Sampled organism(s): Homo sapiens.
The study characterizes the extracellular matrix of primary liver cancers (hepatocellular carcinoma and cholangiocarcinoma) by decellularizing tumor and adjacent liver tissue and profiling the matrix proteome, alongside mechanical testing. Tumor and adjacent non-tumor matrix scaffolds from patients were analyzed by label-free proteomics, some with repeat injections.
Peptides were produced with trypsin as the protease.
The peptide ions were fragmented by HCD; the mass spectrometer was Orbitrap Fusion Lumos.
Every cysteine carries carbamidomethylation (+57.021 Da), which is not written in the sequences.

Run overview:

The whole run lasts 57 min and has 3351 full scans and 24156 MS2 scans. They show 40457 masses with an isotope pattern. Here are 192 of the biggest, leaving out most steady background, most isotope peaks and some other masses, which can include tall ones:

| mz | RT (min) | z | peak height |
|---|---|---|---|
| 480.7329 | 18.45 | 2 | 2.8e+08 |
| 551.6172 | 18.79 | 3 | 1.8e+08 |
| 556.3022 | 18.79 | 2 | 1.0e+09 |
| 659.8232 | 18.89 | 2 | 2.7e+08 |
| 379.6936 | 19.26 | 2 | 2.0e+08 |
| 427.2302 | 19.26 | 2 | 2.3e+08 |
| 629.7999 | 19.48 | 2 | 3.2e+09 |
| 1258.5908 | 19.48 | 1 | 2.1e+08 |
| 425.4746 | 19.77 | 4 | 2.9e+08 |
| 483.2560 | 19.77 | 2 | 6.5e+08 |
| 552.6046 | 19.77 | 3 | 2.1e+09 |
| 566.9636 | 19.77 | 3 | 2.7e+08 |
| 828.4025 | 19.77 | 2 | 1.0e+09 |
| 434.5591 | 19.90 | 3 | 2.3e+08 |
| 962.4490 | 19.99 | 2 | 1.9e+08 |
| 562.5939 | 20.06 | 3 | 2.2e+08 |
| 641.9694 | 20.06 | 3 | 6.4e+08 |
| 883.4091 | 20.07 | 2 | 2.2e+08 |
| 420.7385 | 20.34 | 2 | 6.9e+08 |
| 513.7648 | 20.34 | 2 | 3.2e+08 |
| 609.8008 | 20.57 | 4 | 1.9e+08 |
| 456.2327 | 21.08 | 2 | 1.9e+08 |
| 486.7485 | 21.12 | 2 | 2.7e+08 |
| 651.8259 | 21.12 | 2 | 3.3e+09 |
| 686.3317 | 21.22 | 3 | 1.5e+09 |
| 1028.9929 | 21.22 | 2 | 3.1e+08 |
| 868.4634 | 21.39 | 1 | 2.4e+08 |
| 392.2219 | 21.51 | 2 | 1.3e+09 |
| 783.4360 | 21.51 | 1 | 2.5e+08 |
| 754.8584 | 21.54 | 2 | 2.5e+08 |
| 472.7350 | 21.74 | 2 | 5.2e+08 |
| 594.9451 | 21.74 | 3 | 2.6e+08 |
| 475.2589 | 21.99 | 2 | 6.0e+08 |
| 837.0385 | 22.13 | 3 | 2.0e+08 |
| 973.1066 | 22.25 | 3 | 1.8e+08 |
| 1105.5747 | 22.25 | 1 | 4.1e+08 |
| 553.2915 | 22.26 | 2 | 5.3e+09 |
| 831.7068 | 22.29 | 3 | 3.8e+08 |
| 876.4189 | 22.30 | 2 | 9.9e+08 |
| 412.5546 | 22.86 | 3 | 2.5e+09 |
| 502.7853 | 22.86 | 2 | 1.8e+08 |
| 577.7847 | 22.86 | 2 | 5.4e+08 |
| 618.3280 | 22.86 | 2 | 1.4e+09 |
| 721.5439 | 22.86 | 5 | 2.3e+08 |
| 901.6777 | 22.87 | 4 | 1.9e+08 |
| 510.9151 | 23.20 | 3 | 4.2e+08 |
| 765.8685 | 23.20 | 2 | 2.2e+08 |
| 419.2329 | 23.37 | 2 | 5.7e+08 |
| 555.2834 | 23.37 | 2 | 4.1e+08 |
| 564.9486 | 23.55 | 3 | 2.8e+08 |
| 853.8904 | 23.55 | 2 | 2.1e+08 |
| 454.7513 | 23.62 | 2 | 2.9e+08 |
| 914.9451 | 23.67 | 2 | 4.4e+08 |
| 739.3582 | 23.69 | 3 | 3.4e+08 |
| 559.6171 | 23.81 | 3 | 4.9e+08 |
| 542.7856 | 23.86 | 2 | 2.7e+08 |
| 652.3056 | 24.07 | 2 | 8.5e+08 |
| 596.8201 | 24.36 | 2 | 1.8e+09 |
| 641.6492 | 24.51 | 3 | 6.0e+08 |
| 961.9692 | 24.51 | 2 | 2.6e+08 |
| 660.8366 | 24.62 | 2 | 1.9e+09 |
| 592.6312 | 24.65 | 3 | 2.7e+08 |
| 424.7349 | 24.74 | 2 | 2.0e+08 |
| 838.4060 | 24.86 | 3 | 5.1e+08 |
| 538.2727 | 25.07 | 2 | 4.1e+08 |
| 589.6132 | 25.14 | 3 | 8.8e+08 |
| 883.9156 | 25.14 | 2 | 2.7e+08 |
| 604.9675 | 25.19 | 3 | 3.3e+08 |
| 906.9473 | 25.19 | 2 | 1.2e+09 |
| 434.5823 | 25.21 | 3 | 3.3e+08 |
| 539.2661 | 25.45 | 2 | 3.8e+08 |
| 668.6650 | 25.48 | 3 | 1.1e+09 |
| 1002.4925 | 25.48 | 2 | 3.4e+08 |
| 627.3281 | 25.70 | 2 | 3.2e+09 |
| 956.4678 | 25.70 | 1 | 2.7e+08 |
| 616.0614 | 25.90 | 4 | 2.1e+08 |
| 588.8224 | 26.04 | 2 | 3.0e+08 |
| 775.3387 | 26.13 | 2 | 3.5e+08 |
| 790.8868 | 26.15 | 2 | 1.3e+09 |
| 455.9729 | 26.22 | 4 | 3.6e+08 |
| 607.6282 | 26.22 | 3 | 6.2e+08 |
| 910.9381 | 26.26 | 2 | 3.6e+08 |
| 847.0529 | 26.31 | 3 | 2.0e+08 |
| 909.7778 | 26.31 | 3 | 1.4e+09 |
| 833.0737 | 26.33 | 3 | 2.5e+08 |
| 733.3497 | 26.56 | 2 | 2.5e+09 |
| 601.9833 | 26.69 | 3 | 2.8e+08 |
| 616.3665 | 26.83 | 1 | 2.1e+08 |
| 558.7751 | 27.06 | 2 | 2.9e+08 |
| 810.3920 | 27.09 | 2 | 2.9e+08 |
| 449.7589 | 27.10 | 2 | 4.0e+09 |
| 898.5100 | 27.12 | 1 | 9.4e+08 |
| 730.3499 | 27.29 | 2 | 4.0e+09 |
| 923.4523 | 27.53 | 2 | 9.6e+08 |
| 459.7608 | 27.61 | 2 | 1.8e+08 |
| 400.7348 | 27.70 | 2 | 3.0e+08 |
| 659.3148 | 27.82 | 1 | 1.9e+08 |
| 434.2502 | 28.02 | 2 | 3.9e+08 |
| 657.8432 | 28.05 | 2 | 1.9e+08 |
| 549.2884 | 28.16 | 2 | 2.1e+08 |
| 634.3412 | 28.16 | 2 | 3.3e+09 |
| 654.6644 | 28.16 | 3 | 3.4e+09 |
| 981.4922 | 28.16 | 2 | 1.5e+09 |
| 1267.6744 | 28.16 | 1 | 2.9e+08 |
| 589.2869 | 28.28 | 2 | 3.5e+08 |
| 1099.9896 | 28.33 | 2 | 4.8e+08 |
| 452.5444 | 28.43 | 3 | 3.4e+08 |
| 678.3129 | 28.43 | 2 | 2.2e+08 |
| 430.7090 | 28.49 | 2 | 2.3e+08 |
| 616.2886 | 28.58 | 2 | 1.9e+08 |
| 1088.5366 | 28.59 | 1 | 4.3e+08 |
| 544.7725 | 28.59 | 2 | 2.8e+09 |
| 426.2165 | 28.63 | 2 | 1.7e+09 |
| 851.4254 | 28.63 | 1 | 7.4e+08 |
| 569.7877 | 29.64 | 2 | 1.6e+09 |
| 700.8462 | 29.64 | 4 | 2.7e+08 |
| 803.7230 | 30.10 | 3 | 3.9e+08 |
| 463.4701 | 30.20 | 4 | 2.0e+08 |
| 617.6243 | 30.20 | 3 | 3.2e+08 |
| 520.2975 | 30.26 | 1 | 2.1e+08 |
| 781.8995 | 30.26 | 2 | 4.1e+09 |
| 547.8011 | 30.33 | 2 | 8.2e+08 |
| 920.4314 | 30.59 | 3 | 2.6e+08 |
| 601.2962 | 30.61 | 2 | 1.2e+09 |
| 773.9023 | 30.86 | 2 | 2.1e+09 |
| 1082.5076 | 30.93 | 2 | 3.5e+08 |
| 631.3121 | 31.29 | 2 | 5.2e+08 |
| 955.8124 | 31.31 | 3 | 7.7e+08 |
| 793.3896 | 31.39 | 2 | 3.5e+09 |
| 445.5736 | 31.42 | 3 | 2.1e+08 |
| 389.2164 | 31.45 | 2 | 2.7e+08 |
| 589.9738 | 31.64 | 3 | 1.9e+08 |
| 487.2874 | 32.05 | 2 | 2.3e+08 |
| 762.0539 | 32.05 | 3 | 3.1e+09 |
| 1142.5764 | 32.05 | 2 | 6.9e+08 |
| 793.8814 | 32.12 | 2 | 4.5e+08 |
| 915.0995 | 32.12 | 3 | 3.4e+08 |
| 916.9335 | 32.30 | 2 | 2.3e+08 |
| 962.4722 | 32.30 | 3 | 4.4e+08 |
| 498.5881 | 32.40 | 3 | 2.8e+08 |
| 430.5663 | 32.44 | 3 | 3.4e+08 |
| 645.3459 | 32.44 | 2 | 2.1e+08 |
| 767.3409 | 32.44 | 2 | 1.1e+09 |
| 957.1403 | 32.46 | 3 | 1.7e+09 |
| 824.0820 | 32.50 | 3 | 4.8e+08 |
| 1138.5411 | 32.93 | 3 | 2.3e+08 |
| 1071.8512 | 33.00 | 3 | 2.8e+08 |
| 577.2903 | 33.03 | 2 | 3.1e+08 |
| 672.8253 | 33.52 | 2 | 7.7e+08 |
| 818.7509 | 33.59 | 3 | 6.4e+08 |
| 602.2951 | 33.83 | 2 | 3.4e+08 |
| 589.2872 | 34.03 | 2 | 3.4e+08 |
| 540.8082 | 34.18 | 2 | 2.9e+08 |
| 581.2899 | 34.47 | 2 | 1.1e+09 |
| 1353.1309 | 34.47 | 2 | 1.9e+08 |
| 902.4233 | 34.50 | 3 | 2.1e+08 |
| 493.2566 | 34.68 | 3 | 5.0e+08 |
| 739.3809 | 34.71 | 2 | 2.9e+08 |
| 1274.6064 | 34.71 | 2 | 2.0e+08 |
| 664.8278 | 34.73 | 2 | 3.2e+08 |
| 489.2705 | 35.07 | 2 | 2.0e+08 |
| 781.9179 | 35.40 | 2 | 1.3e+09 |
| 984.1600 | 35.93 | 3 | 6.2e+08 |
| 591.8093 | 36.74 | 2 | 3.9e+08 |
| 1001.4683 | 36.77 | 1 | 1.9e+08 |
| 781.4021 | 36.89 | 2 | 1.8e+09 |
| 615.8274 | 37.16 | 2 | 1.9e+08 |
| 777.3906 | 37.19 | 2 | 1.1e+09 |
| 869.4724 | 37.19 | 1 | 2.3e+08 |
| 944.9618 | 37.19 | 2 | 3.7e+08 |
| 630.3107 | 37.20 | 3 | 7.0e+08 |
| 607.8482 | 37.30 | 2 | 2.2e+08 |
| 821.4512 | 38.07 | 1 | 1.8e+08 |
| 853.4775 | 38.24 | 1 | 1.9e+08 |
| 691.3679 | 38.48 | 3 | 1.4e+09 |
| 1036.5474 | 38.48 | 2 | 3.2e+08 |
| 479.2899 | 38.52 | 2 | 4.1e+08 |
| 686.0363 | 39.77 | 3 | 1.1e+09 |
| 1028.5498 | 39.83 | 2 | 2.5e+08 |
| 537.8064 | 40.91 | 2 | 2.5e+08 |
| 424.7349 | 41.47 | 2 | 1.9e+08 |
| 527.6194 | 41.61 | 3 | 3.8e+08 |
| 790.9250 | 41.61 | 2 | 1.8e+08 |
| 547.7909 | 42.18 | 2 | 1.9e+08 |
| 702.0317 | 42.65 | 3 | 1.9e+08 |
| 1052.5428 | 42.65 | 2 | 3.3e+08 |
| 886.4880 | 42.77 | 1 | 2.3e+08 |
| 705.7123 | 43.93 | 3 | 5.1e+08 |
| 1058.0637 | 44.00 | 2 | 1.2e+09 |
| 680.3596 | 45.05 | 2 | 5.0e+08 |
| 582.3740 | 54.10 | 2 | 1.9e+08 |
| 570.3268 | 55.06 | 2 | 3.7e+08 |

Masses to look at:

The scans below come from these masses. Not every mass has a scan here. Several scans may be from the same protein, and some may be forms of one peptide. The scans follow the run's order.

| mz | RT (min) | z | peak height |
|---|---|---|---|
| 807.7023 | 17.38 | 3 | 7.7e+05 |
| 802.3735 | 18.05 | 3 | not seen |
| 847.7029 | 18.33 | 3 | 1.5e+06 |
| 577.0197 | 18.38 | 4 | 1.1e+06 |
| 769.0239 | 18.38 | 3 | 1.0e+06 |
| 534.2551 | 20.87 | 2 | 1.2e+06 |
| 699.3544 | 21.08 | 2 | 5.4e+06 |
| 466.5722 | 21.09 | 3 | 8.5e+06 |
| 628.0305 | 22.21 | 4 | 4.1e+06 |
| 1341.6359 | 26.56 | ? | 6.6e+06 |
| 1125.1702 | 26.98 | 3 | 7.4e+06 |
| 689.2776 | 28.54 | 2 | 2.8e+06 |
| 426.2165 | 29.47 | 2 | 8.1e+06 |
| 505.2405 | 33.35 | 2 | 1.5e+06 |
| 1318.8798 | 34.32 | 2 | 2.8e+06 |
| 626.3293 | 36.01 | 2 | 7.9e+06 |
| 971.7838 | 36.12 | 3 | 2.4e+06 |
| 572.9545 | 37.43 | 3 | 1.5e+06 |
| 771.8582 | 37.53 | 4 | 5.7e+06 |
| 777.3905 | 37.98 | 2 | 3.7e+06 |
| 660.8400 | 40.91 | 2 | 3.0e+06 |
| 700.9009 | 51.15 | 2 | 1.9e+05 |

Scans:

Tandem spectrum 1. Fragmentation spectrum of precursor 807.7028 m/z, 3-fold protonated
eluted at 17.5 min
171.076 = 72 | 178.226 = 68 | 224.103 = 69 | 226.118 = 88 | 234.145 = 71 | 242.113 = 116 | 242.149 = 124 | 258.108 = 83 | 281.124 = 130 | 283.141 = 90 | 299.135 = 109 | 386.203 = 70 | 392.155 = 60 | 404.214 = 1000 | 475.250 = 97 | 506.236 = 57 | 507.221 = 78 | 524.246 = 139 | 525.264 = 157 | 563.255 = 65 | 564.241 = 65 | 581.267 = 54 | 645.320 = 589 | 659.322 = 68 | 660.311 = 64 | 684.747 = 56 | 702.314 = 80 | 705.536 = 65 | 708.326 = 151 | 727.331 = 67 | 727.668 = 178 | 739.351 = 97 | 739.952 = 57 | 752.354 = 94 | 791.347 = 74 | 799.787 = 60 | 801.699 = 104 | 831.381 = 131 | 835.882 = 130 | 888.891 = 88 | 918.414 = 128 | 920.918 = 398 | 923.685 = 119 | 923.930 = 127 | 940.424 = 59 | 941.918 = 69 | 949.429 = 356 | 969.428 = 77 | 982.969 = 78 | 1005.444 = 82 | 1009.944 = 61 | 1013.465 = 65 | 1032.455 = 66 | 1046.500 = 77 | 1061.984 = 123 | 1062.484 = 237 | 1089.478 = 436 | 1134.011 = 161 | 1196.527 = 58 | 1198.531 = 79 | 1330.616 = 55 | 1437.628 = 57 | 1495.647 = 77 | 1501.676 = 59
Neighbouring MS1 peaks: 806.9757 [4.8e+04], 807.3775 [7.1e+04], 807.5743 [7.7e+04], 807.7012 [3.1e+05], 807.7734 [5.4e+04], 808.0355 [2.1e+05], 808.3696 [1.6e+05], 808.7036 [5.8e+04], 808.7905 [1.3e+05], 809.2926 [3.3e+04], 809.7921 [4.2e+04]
First choice: GPSGPQGP(+15.99)GGP(+15.99)P(+15.99)GP(+15.99)KGNSGEP(+15.99)GAP(+15.99)GSK - moderate
Peak identities:
404.21: y4
645.32: y7
1089.48: y12
920.92: y20^2
949.43: y21^2
1062.48: y23^2 13C
1134.01: y25^2
525.26: int(P(+15.99)P(+15.99)GP(+15.99)K)
524.25: b6
831.38: y9
281.12: b4-18
835.88: y18^2
918.41: y10
242.15: int(P(+15.99)K)
1061.98: y23^2
242.11: b3
299.14: b4
801.70: p-18^3
475.25: y5
283.14: int(GPQ)
888.89: b20^2
226.12: int(PQ)
258.11: int(P(+15.99)GS)
507.22: b6-17
171.08: int(GP(+15.99))
234.15: y2
386.20: y4-18
224.10: b3-18
727.33: y24^3
1032.46: y11
563.26: b7-18
564.24: b7-17
1013.47: y22^2
940.42: y21-18^2
506.24: b6-18
1330.62: y14
581.27: b7

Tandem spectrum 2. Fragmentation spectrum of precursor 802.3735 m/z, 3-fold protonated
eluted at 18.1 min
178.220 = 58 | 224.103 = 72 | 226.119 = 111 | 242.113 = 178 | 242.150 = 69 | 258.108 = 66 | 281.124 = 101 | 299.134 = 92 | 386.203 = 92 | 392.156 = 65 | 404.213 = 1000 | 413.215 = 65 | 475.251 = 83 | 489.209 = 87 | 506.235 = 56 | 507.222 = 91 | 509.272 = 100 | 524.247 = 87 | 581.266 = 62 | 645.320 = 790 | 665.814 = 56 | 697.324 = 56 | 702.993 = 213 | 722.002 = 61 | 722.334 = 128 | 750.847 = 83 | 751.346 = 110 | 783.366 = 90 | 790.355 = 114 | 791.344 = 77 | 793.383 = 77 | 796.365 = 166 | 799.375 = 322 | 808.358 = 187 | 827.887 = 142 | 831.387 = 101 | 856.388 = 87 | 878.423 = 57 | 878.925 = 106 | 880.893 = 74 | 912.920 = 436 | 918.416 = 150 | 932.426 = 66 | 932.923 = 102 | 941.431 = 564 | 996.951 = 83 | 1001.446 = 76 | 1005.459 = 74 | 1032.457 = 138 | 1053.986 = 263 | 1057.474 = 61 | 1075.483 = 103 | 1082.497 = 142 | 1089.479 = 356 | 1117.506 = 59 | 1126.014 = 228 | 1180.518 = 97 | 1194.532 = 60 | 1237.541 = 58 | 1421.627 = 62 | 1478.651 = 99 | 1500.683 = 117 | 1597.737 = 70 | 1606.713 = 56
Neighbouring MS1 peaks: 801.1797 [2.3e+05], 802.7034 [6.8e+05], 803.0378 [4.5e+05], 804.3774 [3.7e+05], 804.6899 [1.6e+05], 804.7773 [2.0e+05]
First choice: GPSGPQGP(+15.99)GGPP(+15.99)GP(+15.99)KGNSGEP(+15.99)GAP(+15.99)GSK - moderate
Peak identities:
404.21: y4
645.32: y7
941.43: y21^2
912.92: y20^2
1089.48: y12
799.38: y17^2
1053.99: y23^2
1126.01: y25^2
808.36: b10
242.11: b3
796.37: p-18^3
918.42: y10
1082.50: y24^2
827.89: y18^2
1032.46: y11
722.33: y24^3 13C
1500.68: y16
226.12: int(PQ)
751.35: y16^2 13C
1075.48: b13
932.92: y21-17^2
281.12: b4-18
831.39: y9
509.27: int(PP(+15.99)GP(+15.99)K)
386.20: y4-18
299.13: b4
507.22: b6-17
783.37: y26^3
856.39: y19^2
524.25: b6
750.85: y16^2
996.95: y22-17^2
475.25: y5
1001.45: b23^2
1005.46: y22^2
880.89: b20^2
224.10: b3-18
1597.74: y17
242.15: int(P(+15.99)K)
258.11: int(P(+15.99)GS)
932.43: y21-18^2
413.22: int(P(+15.99)KGN)
581.27: b7
722.00: y24^3
1057.47: b13-18
1117.51: y25-17^2
665.81: y14^2
506.24: b6-18

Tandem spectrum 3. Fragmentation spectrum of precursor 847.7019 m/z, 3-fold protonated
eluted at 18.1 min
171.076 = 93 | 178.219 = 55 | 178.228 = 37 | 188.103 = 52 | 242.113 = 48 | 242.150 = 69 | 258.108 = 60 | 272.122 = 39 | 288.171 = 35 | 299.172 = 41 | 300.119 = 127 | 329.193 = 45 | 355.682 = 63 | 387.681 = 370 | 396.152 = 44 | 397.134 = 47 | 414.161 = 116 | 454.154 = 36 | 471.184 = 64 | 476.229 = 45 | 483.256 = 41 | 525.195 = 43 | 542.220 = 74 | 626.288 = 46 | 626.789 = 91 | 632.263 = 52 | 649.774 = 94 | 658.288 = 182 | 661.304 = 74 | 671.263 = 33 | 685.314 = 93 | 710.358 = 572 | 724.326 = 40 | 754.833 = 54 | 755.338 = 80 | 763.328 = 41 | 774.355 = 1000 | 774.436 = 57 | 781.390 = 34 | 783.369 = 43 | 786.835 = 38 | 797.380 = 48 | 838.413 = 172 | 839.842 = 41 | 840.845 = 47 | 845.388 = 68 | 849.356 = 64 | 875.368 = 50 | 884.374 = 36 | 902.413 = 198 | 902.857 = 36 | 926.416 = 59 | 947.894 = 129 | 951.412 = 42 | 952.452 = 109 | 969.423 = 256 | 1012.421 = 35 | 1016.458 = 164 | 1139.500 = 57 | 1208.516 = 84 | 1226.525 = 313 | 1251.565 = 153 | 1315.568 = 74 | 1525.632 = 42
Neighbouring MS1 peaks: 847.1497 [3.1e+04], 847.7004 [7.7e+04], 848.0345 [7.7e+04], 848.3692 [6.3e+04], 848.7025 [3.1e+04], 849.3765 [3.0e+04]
First choice: GDAGP(+15.99)AGP(+15.99)KGEP(+15.99)GSP(+15.99)GENGAP(+15.99)GQM(+15.99)GPR - moderate
Peak identities:
774.36: y7
710.36: y7-64
387.68: y7^2
1226.53: b14
969.42: b11
902.41: y9
658.29: y13^2
838.41: y9-64
1016.46: y10
1251.57: y13-64
300.12: int(GEP(+15.99))
414.16: b5
952.45: y10-64
649.77: y13-17^2
171.08: int(GP(+15.99))
1208.52: b14-18
542.22: b7
661.30: y6
1315.57: y13
242.15: int(P(+15.99)K)
845.39: y8
471.18: int(P(+15.99)GENG)
355.68: y7-64^2
258.11: int(P(+15.99)GS)
1139.50: b13
875.37: b20-18^2
242.11: int(AGP(+15.99))
626.29: y13-64^2
476.23: y4
329.19: y3
396.15: b5-18
783.37: b9
1525.63: b17
951.41: b11-18
299.17: int(GP(+15.99)K)
839.84: b19-18^2
763.33: b17^2
483.26: int(P(+15.99)AGP(+15.99)K)
786.84: y16^2
884.37: b20^2
781.39: y8-64

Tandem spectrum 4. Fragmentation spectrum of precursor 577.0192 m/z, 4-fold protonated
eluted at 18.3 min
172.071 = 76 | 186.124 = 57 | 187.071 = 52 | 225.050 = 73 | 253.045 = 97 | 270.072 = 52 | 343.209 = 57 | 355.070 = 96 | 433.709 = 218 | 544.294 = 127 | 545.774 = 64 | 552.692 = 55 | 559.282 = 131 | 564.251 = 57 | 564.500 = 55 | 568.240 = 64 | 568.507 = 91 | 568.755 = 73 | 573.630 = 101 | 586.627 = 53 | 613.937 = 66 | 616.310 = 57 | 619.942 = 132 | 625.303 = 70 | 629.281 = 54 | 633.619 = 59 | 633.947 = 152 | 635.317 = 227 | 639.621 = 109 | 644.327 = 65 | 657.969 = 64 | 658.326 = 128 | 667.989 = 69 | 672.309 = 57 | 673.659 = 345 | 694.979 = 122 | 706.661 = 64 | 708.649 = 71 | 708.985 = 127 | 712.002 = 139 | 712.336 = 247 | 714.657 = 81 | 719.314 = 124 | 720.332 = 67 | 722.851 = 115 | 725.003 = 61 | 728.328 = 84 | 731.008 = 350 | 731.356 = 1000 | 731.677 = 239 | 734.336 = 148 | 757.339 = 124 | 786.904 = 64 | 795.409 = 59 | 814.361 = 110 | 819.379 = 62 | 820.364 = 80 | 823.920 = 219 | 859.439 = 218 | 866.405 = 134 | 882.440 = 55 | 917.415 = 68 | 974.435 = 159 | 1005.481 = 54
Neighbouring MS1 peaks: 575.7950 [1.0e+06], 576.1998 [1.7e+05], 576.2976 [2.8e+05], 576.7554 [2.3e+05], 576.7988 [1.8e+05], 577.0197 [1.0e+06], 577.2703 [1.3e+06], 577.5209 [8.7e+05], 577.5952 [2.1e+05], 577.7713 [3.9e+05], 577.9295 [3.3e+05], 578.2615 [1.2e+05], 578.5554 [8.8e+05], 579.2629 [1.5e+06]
First choice: TGVCRCRPNTQGPTCSEPAR isolated at M+1 - strong
Peak identities:
974.44: y9
734.34: b13-17^2
559.28: y5
719.31: y6
820.36: y7
917.42: y8
343.21: y3

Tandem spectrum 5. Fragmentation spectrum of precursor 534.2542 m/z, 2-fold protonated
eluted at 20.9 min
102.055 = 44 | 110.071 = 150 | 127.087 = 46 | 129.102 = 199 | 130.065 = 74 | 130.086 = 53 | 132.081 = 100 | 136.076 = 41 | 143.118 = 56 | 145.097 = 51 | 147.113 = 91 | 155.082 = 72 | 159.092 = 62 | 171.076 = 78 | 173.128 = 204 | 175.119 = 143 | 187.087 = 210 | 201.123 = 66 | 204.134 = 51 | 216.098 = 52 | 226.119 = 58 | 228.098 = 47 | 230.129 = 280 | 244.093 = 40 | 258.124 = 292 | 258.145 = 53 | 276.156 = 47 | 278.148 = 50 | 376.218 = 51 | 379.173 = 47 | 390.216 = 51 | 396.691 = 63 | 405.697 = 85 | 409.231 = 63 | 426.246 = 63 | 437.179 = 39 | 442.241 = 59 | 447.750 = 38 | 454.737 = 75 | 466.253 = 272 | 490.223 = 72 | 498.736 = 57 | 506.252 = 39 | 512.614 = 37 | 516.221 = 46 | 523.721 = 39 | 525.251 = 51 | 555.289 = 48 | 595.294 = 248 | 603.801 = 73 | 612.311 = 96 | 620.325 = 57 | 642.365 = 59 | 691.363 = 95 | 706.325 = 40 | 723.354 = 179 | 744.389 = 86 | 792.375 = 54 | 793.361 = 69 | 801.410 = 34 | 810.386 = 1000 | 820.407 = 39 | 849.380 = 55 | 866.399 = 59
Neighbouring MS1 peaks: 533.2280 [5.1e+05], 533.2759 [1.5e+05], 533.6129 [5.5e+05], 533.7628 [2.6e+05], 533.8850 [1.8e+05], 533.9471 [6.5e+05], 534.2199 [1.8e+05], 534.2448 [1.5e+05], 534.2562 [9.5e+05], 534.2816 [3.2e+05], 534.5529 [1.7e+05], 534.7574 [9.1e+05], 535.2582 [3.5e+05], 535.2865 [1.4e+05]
First choice: AWSQEGPHR - very strong
Peak identities:
810.39: y7
258.12: b2
230.13: a2
466.25: y4
595.29: y5
723.35: y6
110.07: Imm-H
175.12: y1
405.70: y7^2
490.22: y8-17^2
155.08: int(GP)
793.36: y7-17
409.23: y3
396.69: y7-18^2
159.09: Imm-W
498.74: y8^2
792.38: y7-18
216.10: int(SQ)
525.25: p-18^2
127.09: int(GP-28)
102.06: Imm-E
706.33: y6-17

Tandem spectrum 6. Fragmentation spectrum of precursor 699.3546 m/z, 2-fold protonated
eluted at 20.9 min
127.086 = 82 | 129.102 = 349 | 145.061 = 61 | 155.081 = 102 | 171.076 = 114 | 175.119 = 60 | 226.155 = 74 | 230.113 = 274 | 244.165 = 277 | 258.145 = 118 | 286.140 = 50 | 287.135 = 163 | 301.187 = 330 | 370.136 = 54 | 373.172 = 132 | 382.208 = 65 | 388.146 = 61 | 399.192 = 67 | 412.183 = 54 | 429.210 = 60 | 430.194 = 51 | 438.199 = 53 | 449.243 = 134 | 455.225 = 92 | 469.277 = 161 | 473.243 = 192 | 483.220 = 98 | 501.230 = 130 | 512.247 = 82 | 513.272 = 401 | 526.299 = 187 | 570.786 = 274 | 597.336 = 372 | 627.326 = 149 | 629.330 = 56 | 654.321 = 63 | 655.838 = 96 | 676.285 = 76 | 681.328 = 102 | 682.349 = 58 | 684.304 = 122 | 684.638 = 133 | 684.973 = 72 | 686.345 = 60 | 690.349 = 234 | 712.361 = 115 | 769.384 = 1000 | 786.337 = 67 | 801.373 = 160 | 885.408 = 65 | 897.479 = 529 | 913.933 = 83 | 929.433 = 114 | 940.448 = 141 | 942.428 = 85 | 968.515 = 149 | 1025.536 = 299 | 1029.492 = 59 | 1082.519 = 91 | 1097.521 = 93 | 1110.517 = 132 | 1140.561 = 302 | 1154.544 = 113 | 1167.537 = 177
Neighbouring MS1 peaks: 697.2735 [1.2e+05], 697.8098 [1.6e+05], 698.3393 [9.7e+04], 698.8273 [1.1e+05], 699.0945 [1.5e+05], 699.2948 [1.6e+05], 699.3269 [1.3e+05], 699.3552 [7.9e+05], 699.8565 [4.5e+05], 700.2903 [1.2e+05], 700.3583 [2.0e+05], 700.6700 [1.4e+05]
First choice: SGLDGAKGDAGPAGPK - very strong
Peak identities:
769.38: y9
897.48: y10
513.27: y12^2
597.34: y7
129.10: y1-18
301.19: y3
1140.56: y13
1025.54: y12
244.17: y2
570.79: y13^2
690.35: p-18^2
526.30: y6
469.28: y5
801.37: b9
627.33: y14^2
968.52: y11
449.24: y10^2
373.17: b4
501.23: b6
258.15: b3
712.36: y8
929.43: b11
1154.54: b14
155.08: int(GP)
483.22: b6-18
655.84: y15^2
1097.52: b13
127.09: int(GP-28)
226.16: y2-18
145.06: b2
686.35: b8
629.33: b7
412.18: b5-18
430.19: b5
286.14: int(GLD)

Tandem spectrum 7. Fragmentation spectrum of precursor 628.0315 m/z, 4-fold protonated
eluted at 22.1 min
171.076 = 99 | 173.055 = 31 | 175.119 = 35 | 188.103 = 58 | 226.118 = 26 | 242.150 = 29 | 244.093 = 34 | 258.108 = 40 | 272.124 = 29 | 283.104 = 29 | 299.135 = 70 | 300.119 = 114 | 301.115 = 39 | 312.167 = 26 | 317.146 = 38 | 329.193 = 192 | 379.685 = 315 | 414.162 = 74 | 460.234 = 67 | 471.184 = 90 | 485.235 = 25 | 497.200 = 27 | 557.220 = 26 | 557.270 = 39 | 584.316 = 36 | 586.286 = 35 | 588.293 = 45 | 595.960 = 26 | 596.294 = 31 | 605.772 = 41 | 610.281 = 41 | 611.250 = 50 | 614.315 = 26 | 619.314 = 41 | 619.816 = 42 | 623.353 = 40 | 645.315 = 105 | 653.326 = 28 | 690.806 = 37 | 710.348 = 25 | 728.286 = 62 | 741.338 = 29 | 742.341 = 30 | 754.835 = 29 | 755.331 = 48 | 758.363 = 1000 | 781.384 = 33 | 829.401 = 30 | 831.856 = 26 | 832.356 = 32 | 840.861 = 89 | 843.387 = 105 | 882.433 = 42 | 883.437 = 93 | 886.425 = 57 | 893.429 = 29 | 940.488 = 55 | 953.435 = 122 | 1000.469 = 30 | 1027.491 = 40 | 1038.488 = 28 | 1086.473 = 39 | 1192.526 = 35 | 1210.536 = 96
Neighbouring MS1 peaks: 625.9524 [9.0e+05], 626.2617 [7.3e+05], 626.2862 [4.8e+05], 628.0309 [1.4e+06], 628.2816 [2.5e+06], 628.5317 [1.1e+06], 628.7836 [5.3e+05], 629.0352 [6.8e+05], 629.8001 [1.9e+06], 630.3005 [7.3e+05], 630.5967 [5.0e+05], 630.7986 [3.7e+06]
First choice: GDAGP(+15.99)AGPKGEP(+15.99)GSP(+15.99)GENGAP(+15.99)GQMGPR - weak or GDAGPAGP(+15.99)KGEP(+15.99)GSP(+15.99)GENGAP(+15.99)GQMGPR - very weak
The site of the modification is ambiguous.
Peak identities under the best match:
758.36: y7
379.69: y7^2
329.19: y3
953.44: b11
300.12: int(GEP(+15.99))
645.32: y6
171.08: int(GP(+15.99))
1210.54: b14
471.18: int(P(+15.99)GENG)
840.86: b19^2
414.16: b5
299.14: int(P(+15.99)GQ)
460.23: y4
886.43: y9
755.33: b17^2
588.29: y5
605.77: b14^2
258.11: int(P(+15.99)GS)
301.12: b4
690.81: b16^2
175.12: y1
1192.53: b14-18
244.09: b3
832.36: b19-18^2 13C
173.06: b2
1000.47: y10
829.40: y8
283.10: b4-18
741.34: y7-17
226.12: int(AGP)
312.17: y3-17
831.86: b19-18^2
557.22: int(P(+15.99)GSP(+15.99)GE)

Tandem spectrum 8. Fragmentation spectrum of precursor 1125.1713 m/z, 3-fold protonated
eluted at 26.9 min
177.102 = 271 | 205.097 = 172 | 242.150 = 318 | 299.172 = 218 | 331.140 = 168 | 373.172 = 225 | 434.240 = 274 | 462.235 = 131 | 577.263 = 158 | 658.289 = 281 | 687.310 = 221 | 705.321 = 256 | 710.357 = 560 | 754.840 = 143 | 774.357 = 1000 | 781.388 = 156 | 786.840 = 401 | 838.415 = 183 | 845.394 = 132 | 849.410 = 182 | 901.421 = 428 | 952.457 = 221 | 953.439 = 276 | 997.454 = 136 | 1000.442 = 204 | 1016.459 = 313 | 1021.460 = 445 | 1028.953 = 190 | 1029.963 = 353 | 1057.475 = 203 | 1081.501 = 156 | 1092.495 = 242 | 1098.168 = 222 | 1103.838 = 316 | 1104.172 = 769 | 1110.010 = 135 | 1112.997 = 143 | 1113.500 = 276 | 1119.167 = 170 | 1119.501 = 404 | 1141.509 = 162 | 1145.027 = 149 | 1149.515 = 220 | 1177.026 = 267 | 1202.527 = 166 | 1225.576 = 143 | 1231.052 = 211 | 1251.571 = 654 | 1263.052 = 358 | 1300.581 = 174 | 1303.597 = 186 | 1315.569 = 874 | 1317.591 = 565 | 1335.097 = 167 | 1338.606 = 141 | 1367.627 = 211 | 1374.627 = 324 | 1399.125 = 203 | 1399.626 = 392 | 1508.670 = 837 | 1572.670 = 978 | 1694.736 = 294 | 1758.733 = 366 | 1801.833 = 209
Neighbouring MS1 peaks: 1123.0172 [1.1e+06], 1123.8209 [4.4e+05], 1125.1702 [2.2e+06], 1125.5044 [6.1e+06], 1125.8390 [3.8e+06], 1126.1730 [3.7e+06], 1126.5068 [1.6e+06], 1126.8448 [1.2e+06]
First choice: none found

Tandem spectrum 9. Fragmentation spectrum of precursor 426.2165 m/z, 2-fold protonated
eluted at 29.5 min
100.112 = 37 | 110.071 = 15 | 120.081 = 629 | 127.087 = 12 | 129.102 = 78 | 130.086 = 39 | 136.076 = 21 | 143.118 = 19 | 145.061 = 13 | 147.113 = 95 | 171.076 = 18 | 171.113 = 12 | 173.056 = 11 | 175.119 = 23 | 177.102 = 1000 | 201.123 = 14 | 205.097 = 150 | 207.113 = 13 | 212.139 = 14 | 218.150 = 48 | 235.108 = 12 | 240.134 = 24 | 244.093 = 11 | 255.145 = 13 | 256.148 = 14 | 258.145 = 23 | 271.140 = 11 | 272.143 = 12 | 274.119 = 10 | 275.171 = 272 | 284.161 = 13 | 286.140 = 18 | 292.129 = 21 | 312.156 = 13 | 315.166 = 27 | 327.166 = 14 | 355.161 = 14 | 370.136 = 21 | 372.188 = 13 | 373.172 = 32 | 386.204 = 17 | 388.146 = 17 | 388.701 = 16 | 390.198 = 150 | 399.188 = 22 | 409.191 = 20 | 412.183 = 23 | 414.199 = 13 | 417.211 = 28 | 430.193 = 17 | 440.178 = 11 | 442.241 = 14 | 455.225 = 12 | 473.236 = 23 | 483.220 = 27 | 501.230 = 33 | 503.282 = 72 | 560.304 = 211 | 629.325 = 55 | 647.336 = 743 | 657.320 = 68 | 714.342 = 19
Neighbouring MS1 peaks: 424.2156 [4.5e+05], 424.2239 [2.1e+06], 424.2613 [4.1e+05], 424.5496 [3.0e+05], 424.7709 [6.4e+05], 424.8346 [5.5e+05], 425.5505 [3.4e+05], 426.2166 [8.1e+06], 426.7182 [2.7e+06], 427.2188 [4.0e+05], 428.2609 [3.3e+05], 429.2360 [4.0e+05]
First choice: GFSGLDGAK - very strong
Peak identities:
177.10: a2
647.34: y7
120.08: Imm-F
275.17: y3
560.30: y6
390.20: y4
205.10: b2
147.11: y1
129.10: y1-18
503.28: y5
629.33: y7-18
218.15: y2
130.09: y1-17
373.17: y4-17
417.21: p-18^2
315.17: y7-18^2
258.15: y3-17
292.13: b3
143.12: int(GL-28)
286.14: int(GLD)
388.70: y8-18^2
201.12: y2-17
145.06: int(SG)
372.19: y4-18
207.11: int(FS-28)
235.11: int(FS)
171.11: int(GL)
272.14: y6-17^2
244.09: int(DGA)
173.06: int(DG)
274.12: b3-18

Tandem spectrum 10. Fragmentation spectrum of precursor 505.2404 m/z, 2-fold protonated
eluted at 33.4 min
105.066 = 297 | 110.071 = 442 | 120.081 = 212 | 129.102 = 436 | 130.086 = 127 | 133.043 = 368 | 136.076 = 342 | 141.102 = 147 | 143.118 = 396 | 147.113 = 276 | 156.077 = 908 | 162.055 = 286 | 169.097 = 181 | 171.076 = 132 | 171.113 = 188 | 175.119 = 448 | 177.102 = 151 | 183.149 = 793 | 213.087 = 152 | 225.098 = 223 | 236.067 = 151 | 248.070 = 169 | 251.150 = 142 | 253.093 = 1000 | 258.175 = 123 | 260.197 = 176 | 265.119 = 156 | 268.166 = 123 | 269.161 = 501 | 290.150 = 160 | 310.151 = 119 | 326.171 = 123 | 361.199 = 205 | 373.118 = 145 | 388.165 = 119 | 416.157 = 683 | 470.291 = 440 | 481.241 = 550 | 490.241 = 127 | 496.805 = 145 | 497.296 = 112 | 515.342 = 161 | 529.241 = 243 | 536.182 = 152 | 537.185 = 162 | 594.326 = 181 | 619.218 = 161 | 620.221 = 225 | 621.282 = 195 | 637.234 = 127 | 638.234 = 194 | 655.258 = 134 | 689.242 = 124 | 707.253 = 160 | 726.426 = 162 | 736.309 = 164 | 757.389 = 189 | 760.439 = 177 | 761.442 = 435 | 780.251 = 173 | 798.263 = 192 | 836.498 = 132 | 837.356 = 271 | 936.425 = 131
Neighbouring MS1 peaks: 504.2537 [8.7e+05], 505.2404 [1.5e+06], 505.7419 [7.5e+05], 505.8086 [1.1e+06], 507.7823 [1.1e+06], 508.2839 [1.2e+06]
First choice: DHYLPDLH - very strong
Peak identities:
253.09: b2
156.08: y1
416.16: b3
481.24: y4
269.16: y2
110.07: Imm-H
136.08: Imm-Y
529.24: b4
225.10: a2
757.39: y6
594.33: y5
251.15: y2-18
326.17: int(LPD)
388.17: a3

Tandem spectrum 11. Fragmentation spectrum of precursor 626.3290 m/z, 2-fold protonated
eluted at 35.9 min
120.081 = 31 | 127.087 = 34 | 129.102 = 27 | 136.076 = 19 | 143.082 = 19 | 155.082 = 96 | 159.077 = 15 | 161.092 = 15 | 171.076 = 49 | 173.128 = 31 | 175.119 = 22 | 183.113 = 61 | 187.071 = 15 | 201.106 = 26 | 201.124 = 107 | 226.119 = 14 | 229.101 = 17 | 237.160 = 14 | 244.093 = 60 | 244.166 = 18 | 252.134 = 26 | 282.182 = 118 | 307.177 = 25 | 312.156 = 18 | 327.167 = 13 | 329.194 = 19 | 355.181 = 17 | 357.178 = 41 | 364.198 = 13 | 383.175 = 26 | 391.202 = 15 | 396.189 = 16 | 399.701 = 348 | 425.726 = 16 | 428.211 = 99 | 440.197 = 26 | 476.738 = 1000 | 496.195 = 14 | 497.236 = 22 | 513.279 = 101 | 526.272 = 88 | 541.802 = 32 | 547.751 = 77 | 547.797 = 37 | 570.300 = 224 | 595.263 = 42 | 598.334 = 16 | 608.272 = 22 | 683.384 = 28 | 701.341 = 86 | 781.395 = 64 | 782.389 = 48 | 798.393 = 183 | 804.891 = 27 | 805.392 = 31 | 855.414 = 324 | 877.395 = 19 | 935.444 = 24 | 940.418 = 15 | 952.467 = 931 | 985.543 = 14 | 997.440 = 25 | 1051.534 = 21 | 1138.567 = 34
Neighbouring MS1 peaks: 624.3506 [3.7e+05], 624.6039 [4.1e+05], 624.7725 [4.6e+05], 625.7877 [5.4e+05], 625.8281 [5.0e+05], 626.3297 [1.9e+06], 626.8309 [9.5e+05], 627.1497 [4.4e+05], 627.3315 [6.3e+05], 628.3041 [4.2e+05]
First choice: ISVPGPMGPSGPR - very strong
Peak identities:
476.74: y10^2
952.47: y10
399.70: y8^2
855.41: y9
570.30: y6
798.39: y8
282.18: b3-18
201.12: b2
513.28: y5
428.21: y9^2
155.08: int(PG)
526.27: y11^2
701.34: y7
183.11: b2-18
1138.57: y12
127.09: int(PG-28)
173.13: a2
383.18: int(PGPM)
252.13: int(PGP)
201.11: int(PM-28)
440.20: int(PGPMG)
935.44: y10-17
175.12: y1
1051.53: y11
329.19: y3
229.10: int(PM)

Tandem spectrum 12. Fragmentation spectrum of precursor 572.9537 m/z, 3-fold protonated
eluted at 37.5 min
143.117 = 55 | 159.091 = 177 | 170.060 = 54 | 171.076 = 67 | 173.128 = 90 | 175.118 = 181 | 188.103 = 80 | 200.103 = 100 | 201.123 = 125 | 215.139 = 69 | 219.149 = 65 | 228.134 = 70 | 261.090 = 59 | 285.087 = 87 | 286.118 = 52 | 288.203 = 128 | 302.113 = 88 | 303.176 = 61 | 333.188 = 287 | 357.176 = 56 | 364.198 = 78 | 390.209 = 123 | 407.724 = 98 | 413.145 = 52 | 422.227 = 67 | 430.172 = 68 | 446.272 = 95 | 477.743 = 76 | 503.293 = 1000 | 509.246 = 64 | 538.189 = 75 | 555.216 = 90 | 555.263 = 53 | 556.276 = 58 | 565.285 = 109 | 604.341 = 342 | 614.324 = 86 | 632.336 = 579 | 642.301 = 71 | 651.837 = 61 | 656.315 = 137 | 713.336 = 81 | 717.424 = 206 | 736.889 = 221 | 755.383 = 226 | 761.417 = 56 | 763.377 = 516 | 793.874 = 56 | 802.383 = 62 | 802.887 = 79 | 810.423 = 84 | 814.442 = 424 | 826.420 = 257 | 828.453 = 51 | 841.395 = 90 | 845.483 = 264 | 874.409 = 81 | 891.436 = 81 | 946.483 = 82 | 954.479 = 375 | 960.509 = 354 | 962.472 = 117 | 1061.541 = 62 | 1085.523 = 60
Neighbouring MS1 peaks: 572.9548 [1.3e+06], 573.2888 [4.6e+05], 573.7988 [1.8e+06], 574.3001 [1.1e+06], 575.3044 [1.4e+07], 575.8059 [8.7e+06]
First choice: LSNGHFVAQMEGLGTR - very strong
Peak identities:
503.29: y5
632.34: y6
763.38: y7
954.48: b9
333.19: y3
826.42: b8
755.38: b7
175.12: y1
656.32: b6
201.12: b2
962.47: y9
200.10: int(AQ)
446.27: y4
173.13: a2
614.32: y6-18
874.41: y8-17
891.44: y8
802.89: y15^2 13C
477.74: b9^2
228.13: int(GLG)
509.25: b5
802.38: y15^2
1061.54: y10
1085.52: b10
261.09: int(ME)
357.18: int(EGLG)
793.87: y15-17^2

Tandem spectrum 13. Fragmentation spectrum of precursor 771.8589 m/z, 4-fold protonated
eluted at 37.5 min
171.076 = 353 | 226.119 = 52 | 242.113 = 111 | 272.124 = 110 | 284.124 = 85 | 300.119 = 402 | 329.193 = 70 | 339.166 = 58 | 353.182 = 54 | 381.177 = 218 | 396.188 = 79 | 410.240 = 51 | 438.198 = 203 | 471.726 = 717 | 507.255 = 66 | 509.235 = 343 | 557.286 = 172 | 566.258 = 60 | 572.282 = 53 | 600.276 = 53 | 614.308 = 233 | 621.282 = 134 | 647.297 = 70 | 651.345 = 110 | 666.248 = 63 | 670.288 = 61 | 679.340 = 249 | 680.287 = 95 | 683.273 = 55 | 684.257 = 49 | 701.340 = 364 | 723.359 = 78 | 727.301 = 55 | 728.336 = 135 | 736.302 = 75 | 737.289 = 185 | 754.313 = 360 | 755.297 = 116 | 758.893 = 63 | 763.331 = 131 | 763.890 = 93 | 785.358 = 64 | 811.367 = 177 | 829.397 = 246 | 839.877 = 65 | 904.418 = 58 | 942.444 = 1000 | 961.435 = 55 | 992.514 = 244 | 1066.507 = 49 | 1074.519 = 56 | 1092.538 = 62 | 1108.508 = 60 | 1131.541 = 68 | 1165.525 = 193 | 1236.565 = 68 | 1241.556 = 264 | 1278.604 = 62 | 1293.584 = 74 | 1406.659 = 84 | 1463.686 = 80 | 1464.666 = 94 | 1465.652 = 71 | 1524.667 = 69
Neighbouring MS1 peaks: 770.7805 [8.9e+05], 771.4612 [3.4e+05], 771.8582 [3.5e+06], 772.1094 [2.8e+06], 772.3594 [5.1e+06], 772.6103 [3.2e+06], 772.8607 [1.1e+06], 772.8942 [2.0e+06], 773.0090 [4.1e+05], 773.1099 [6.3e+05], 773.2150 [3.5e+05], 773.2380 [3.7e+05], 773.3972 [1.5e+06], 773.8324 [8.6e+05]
First choice: GLP(+15.99)GPP(+15.99)GAP(+15.99)GPQGFQGPPGEP(+15.99)GEP(+15.99)GASGPMGPR - very weak
Peak identities:
942.44: y10
471.73: y10^2
300.12: int(GEP(+15.99))
701.34: y7
171.08: int(P(+15.99)G)
509.24: int(P(+15.99)GPP(+15.99)GA)
1241.56: y13
679.34: b8
829.40: y9
614.31: y6
381.18: int(P(+15.99)GPP(+15.99))
438.20: int(P(+15.99)GPP(+15.99)G)
811.37: y17^2
557.29: y5
621.28: y13^2
242.11: int(P(+15.99)GA)
651.35: a8
284.12: int(PGE)
1406.66: b15
1463.69: b16
396.19: int(P(+15.99)GPQ)
329.19: y3
1524.67: y16
1131.54: b13
839.88: y18^2
1278.60: b14
339.17: int(PP(+15.99)GA)
1074.52: b12
600.28: int(P(+15.99)GPQGF)
226.12: int(PQ)

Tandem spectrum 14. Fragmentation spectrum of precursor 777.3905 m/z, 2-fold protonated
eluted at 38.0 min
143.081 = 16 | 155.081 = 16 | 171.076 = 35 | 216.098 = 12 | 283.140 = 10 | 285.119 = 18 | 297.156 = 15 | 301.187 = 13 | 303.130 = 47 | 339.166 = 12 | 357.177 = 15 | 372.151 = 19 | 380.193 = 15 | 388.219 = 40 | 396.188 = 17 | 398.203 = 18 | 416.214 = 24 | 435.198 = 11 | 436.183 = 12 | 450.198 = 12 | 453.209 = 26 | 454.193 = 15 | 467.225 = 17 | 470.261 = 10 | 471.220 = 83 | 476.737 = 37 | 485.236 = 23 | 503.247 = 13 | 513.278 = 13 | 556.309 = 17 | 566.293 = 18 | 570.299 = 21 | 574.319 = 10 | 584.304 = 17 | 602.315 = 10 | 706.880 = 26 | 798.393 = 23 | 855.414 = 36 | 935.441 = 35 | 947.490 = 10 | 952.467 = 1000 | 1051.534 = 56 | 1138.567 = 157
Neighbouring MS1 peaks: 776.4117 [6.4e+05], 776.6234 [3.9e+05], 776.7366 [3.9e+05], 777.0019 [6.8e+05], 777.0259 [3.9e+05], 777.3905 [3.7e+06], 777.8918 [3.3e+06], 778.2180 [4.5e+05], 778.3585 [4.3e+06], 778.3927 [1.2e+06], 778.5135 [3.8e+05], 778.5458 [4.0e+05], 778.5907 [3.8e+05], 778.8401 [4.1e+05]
Against scan 11, this peptide measures about 302.12 Da heavier. The peaks in common include scan 11's y5, y6, y8, y9, y10, y10^2 and y11. Shifted by that mass: scan 11's b2 to 503.25 (b6 here).
First choice: STGGISVPGPMGPSGPR - very strong
Peak identities:
952.47: y10
1138.57: b13
1051.53: y11
303.13: b4
388.22: a5
476.74: y10^2
855.41: y9
171.08: b2-18
935.44: y10-17
416.21: b5
485.24: b6-18
798.39: y8
570.30: y6
285.12: b4-18
398.20: b5-18
584.30: b7-18
155.08: int(PG)
513.28: y5
503.25: b6
216.10: int(TGG)
339.17: int(PSGP)
574.32: a7
602.32: b7

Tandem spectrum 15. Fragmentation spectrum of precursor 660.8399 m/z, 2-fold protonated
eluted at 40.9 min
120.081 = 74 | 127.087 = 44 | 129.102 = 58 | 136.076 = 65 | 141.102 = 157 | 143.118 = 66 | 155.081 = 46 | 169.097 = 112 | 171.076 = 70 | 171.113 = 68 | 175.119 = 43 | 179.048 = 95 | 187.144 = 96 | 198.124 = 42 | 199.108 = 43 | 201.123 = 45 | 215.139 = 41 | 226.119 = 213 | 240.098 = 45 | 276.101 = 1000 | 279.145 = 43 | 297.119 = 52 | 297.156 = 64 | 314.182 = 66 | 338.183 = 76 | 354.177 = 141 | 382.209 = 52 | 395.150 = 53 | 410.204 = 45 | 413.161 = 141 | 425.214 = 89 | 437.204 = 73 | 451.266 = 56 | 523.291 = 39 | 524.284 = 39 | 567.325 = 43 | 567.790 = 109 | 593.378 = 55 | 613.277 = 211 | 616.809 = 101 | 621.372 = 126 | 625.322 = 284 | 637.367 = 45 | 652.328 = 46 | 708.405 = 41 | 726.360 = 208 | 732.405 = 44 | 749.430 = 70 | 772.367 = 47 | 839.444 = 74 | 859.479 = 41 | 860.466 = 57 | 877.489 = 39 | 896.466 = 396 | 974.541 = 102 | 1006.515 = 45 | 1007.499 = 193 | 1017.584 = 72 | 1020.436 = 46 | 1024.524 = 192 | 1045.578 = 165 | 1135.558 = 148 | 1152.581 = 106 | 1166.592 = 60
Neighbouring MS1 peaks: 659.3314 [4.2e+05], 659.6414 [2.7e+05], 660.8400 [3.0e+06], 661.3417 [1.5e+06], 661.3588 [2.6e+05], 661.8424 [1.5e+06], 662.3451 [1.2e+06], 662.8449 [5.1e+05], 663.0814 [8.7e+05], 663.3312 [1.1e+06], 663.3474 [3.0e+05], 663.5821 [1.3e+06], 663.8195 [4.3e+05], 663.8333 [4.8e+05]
First choice: APQQGLLSLHPC - very strong
Peak identities:
276.10: y2
896.47: y8
625.32: y11^2
226.12: int(PQ)
613.28: y5
726.36: y6
1007.50: y9-17
1024.52: y9
1045.58: b10
141.10: a2
1135.56: y10-17
354.18: int(PQQ)
413.16: y3
169.10: b2
567.79: y10-18^2
1152.58: y10
616.81: y11-17^2
179.05: y1
425.21: b4
338.18: int(SLH)
839.44: y7
1017.58: a10
171.11: int(GL)
143.12: int(GL-28)
297.16: b3
451.27: int(LSLH)
395.15: y3-18
652.33: p-17^2
201.12: int(LS)
1006.52: y9-18
637.37: int(PQQGLL)
279.15: b3-18
198.12: int(PQ-28)
708.41: b7
523.29: b10^2
524.28: int(PQQGL)

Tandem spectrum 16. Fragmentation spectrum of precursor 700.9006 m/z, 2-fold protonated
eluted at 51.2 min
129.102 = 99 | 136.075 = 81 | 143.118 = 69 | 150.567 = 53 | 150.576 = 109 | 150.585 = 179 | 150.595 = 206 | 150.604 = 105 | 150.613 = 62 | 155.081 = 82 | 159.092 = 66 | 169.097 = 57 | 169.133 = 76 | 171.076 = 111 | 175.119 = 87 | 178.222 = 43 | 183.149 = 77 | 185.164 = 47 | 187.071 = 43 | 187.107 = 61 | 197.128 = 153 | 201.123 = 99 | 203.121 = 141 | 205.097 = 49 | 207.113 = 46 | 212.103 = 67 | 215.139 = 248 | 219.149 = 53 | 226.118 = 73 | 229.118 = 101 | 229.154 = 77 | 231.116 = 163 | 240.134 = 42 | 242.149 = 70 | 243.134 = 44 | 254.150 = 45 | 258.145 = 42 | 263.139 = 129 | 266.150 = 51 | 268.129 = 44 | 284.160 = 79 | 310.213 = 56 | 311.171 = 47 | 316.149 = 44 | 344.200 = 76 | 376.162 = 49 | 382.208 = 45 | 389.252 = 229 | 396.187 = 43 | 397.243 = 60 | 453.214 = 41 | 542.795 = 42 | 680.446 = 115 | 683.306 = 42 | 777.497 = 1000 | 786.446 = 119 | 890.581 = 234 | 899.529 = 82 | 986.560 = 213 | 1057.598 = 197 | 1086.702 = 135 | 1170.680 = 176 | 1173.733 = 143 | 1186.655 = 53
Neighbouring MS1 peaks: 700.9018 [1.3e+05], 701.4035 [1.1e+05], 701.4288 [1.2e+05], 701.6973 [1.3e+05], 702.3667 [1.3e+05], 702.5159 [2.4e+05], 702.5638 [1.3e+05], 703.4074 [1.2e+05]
First choice: MVLASLEQLQIR - very strong
Peak identities:
986.56: y8
1057.60: y9
1170.68: y10
231.12: b2
203.12: a2
786.45: y6
175.12: y1
899.53: y7
344.20: b3

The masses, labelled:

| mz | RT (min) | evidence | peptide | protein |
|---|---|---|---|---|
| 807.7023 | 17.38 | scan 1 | GPSGPQGP(+15.99)GGP(+15.99)P(+15.99)GP(+15.99)KGNSGEP(+15.99)GAP(+15.99)GSK (uncertain) | COL1A1, if the peptide is right |
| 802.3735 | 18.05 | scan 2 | GPSGPQGP(+15.99)GGPP(+15.99)GP(+15.99)KGNSGEP(+15.99)GAP(+15.99)GSK (uncertain) | COL1A1, if the peptide is right |
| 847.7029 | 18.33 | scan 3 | GDAGP(+15.99)AGP(+15.99)KGEP(+15.99)GSP(+15.99)GENGAP(+15.99)GQM(+15.99)GPR (uncertain) | COL1A1, if the peptide is right |
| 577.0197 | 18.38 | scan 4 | TGVCRCRPNTQGPTCSEPAR isolated at M+1 | LAMA5 |
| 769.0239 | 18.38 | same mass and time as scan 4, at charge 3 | TGVCRCRPNTQGPTCSEPAR isolated at M+1 | LAMA5 |
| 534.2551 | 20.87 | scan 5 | AWSQEGPHR | LAMA5 |
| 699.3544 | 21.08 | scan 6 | SGLDGAKGDAGPAGPK | COL1A1 |
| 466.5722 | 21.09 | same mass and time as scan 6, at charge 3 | SGLDGAKGDAGPAGPK | COL1A1 |
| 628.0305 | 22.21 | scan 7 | GDAGP(+15.99)AGPKGEP(+15.99)GSP(+15.99)GENGAP(+15.99)GQMGPR (uncertain) | COL1A1, if the peptide is right |
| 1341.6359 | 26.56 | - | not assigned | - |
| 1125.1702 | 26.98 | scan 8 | not assigned | - |
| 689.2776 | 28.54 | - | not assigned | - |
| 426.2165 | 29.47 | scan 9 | GFSGLDGAK | COL1A1 |
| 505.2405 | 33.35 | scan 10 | DHYLPDLH | LAMA5 |
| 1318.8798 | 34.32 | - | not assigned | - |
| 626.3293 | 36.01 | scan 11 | ISVPGPMGPSGPR | COL1A1 |
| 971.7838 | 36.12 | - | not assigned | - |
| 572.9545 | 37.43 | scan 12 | LSNGHFVAQMEGLGTR | LAMA5 |
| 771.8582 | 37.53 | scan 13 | GLP(+15.99)GPP(+15.99)GAP(+15.99)GPQGFQGPPGEP(+15.99)GEP(+15.99)GASGPMGPR (only a guess) | COL1A1, if the peptide is right |
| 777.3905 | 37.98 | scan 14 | STGGISVPGPMGPSGPR | COL1A1 |
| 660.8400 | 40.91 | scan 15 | APQQGLLSLHPC | LAMA5 |
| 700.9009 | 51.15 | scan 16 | MVLASLEQLQIR | LAMA5 |

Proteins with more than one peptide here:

- Scans 4, 5, 10, 12, 15 and 16: 6 peptides of Laminin subunit alpha-5 (LAMA5, O15230). These scans cover residues 845-872, 1134-1145, 1785-1796, 3396-3411 and 3446-3454 of its 3695 residues.
- Scans 6, 9, 11 and 14: 4 peptides of Collagen alpha-1(I) chain (COL1A1, P02452). These scans cover residues 171-187 and 269-286 of its 1464 residues. Scans 1, 2, 3, 7 and 13 may belong here too.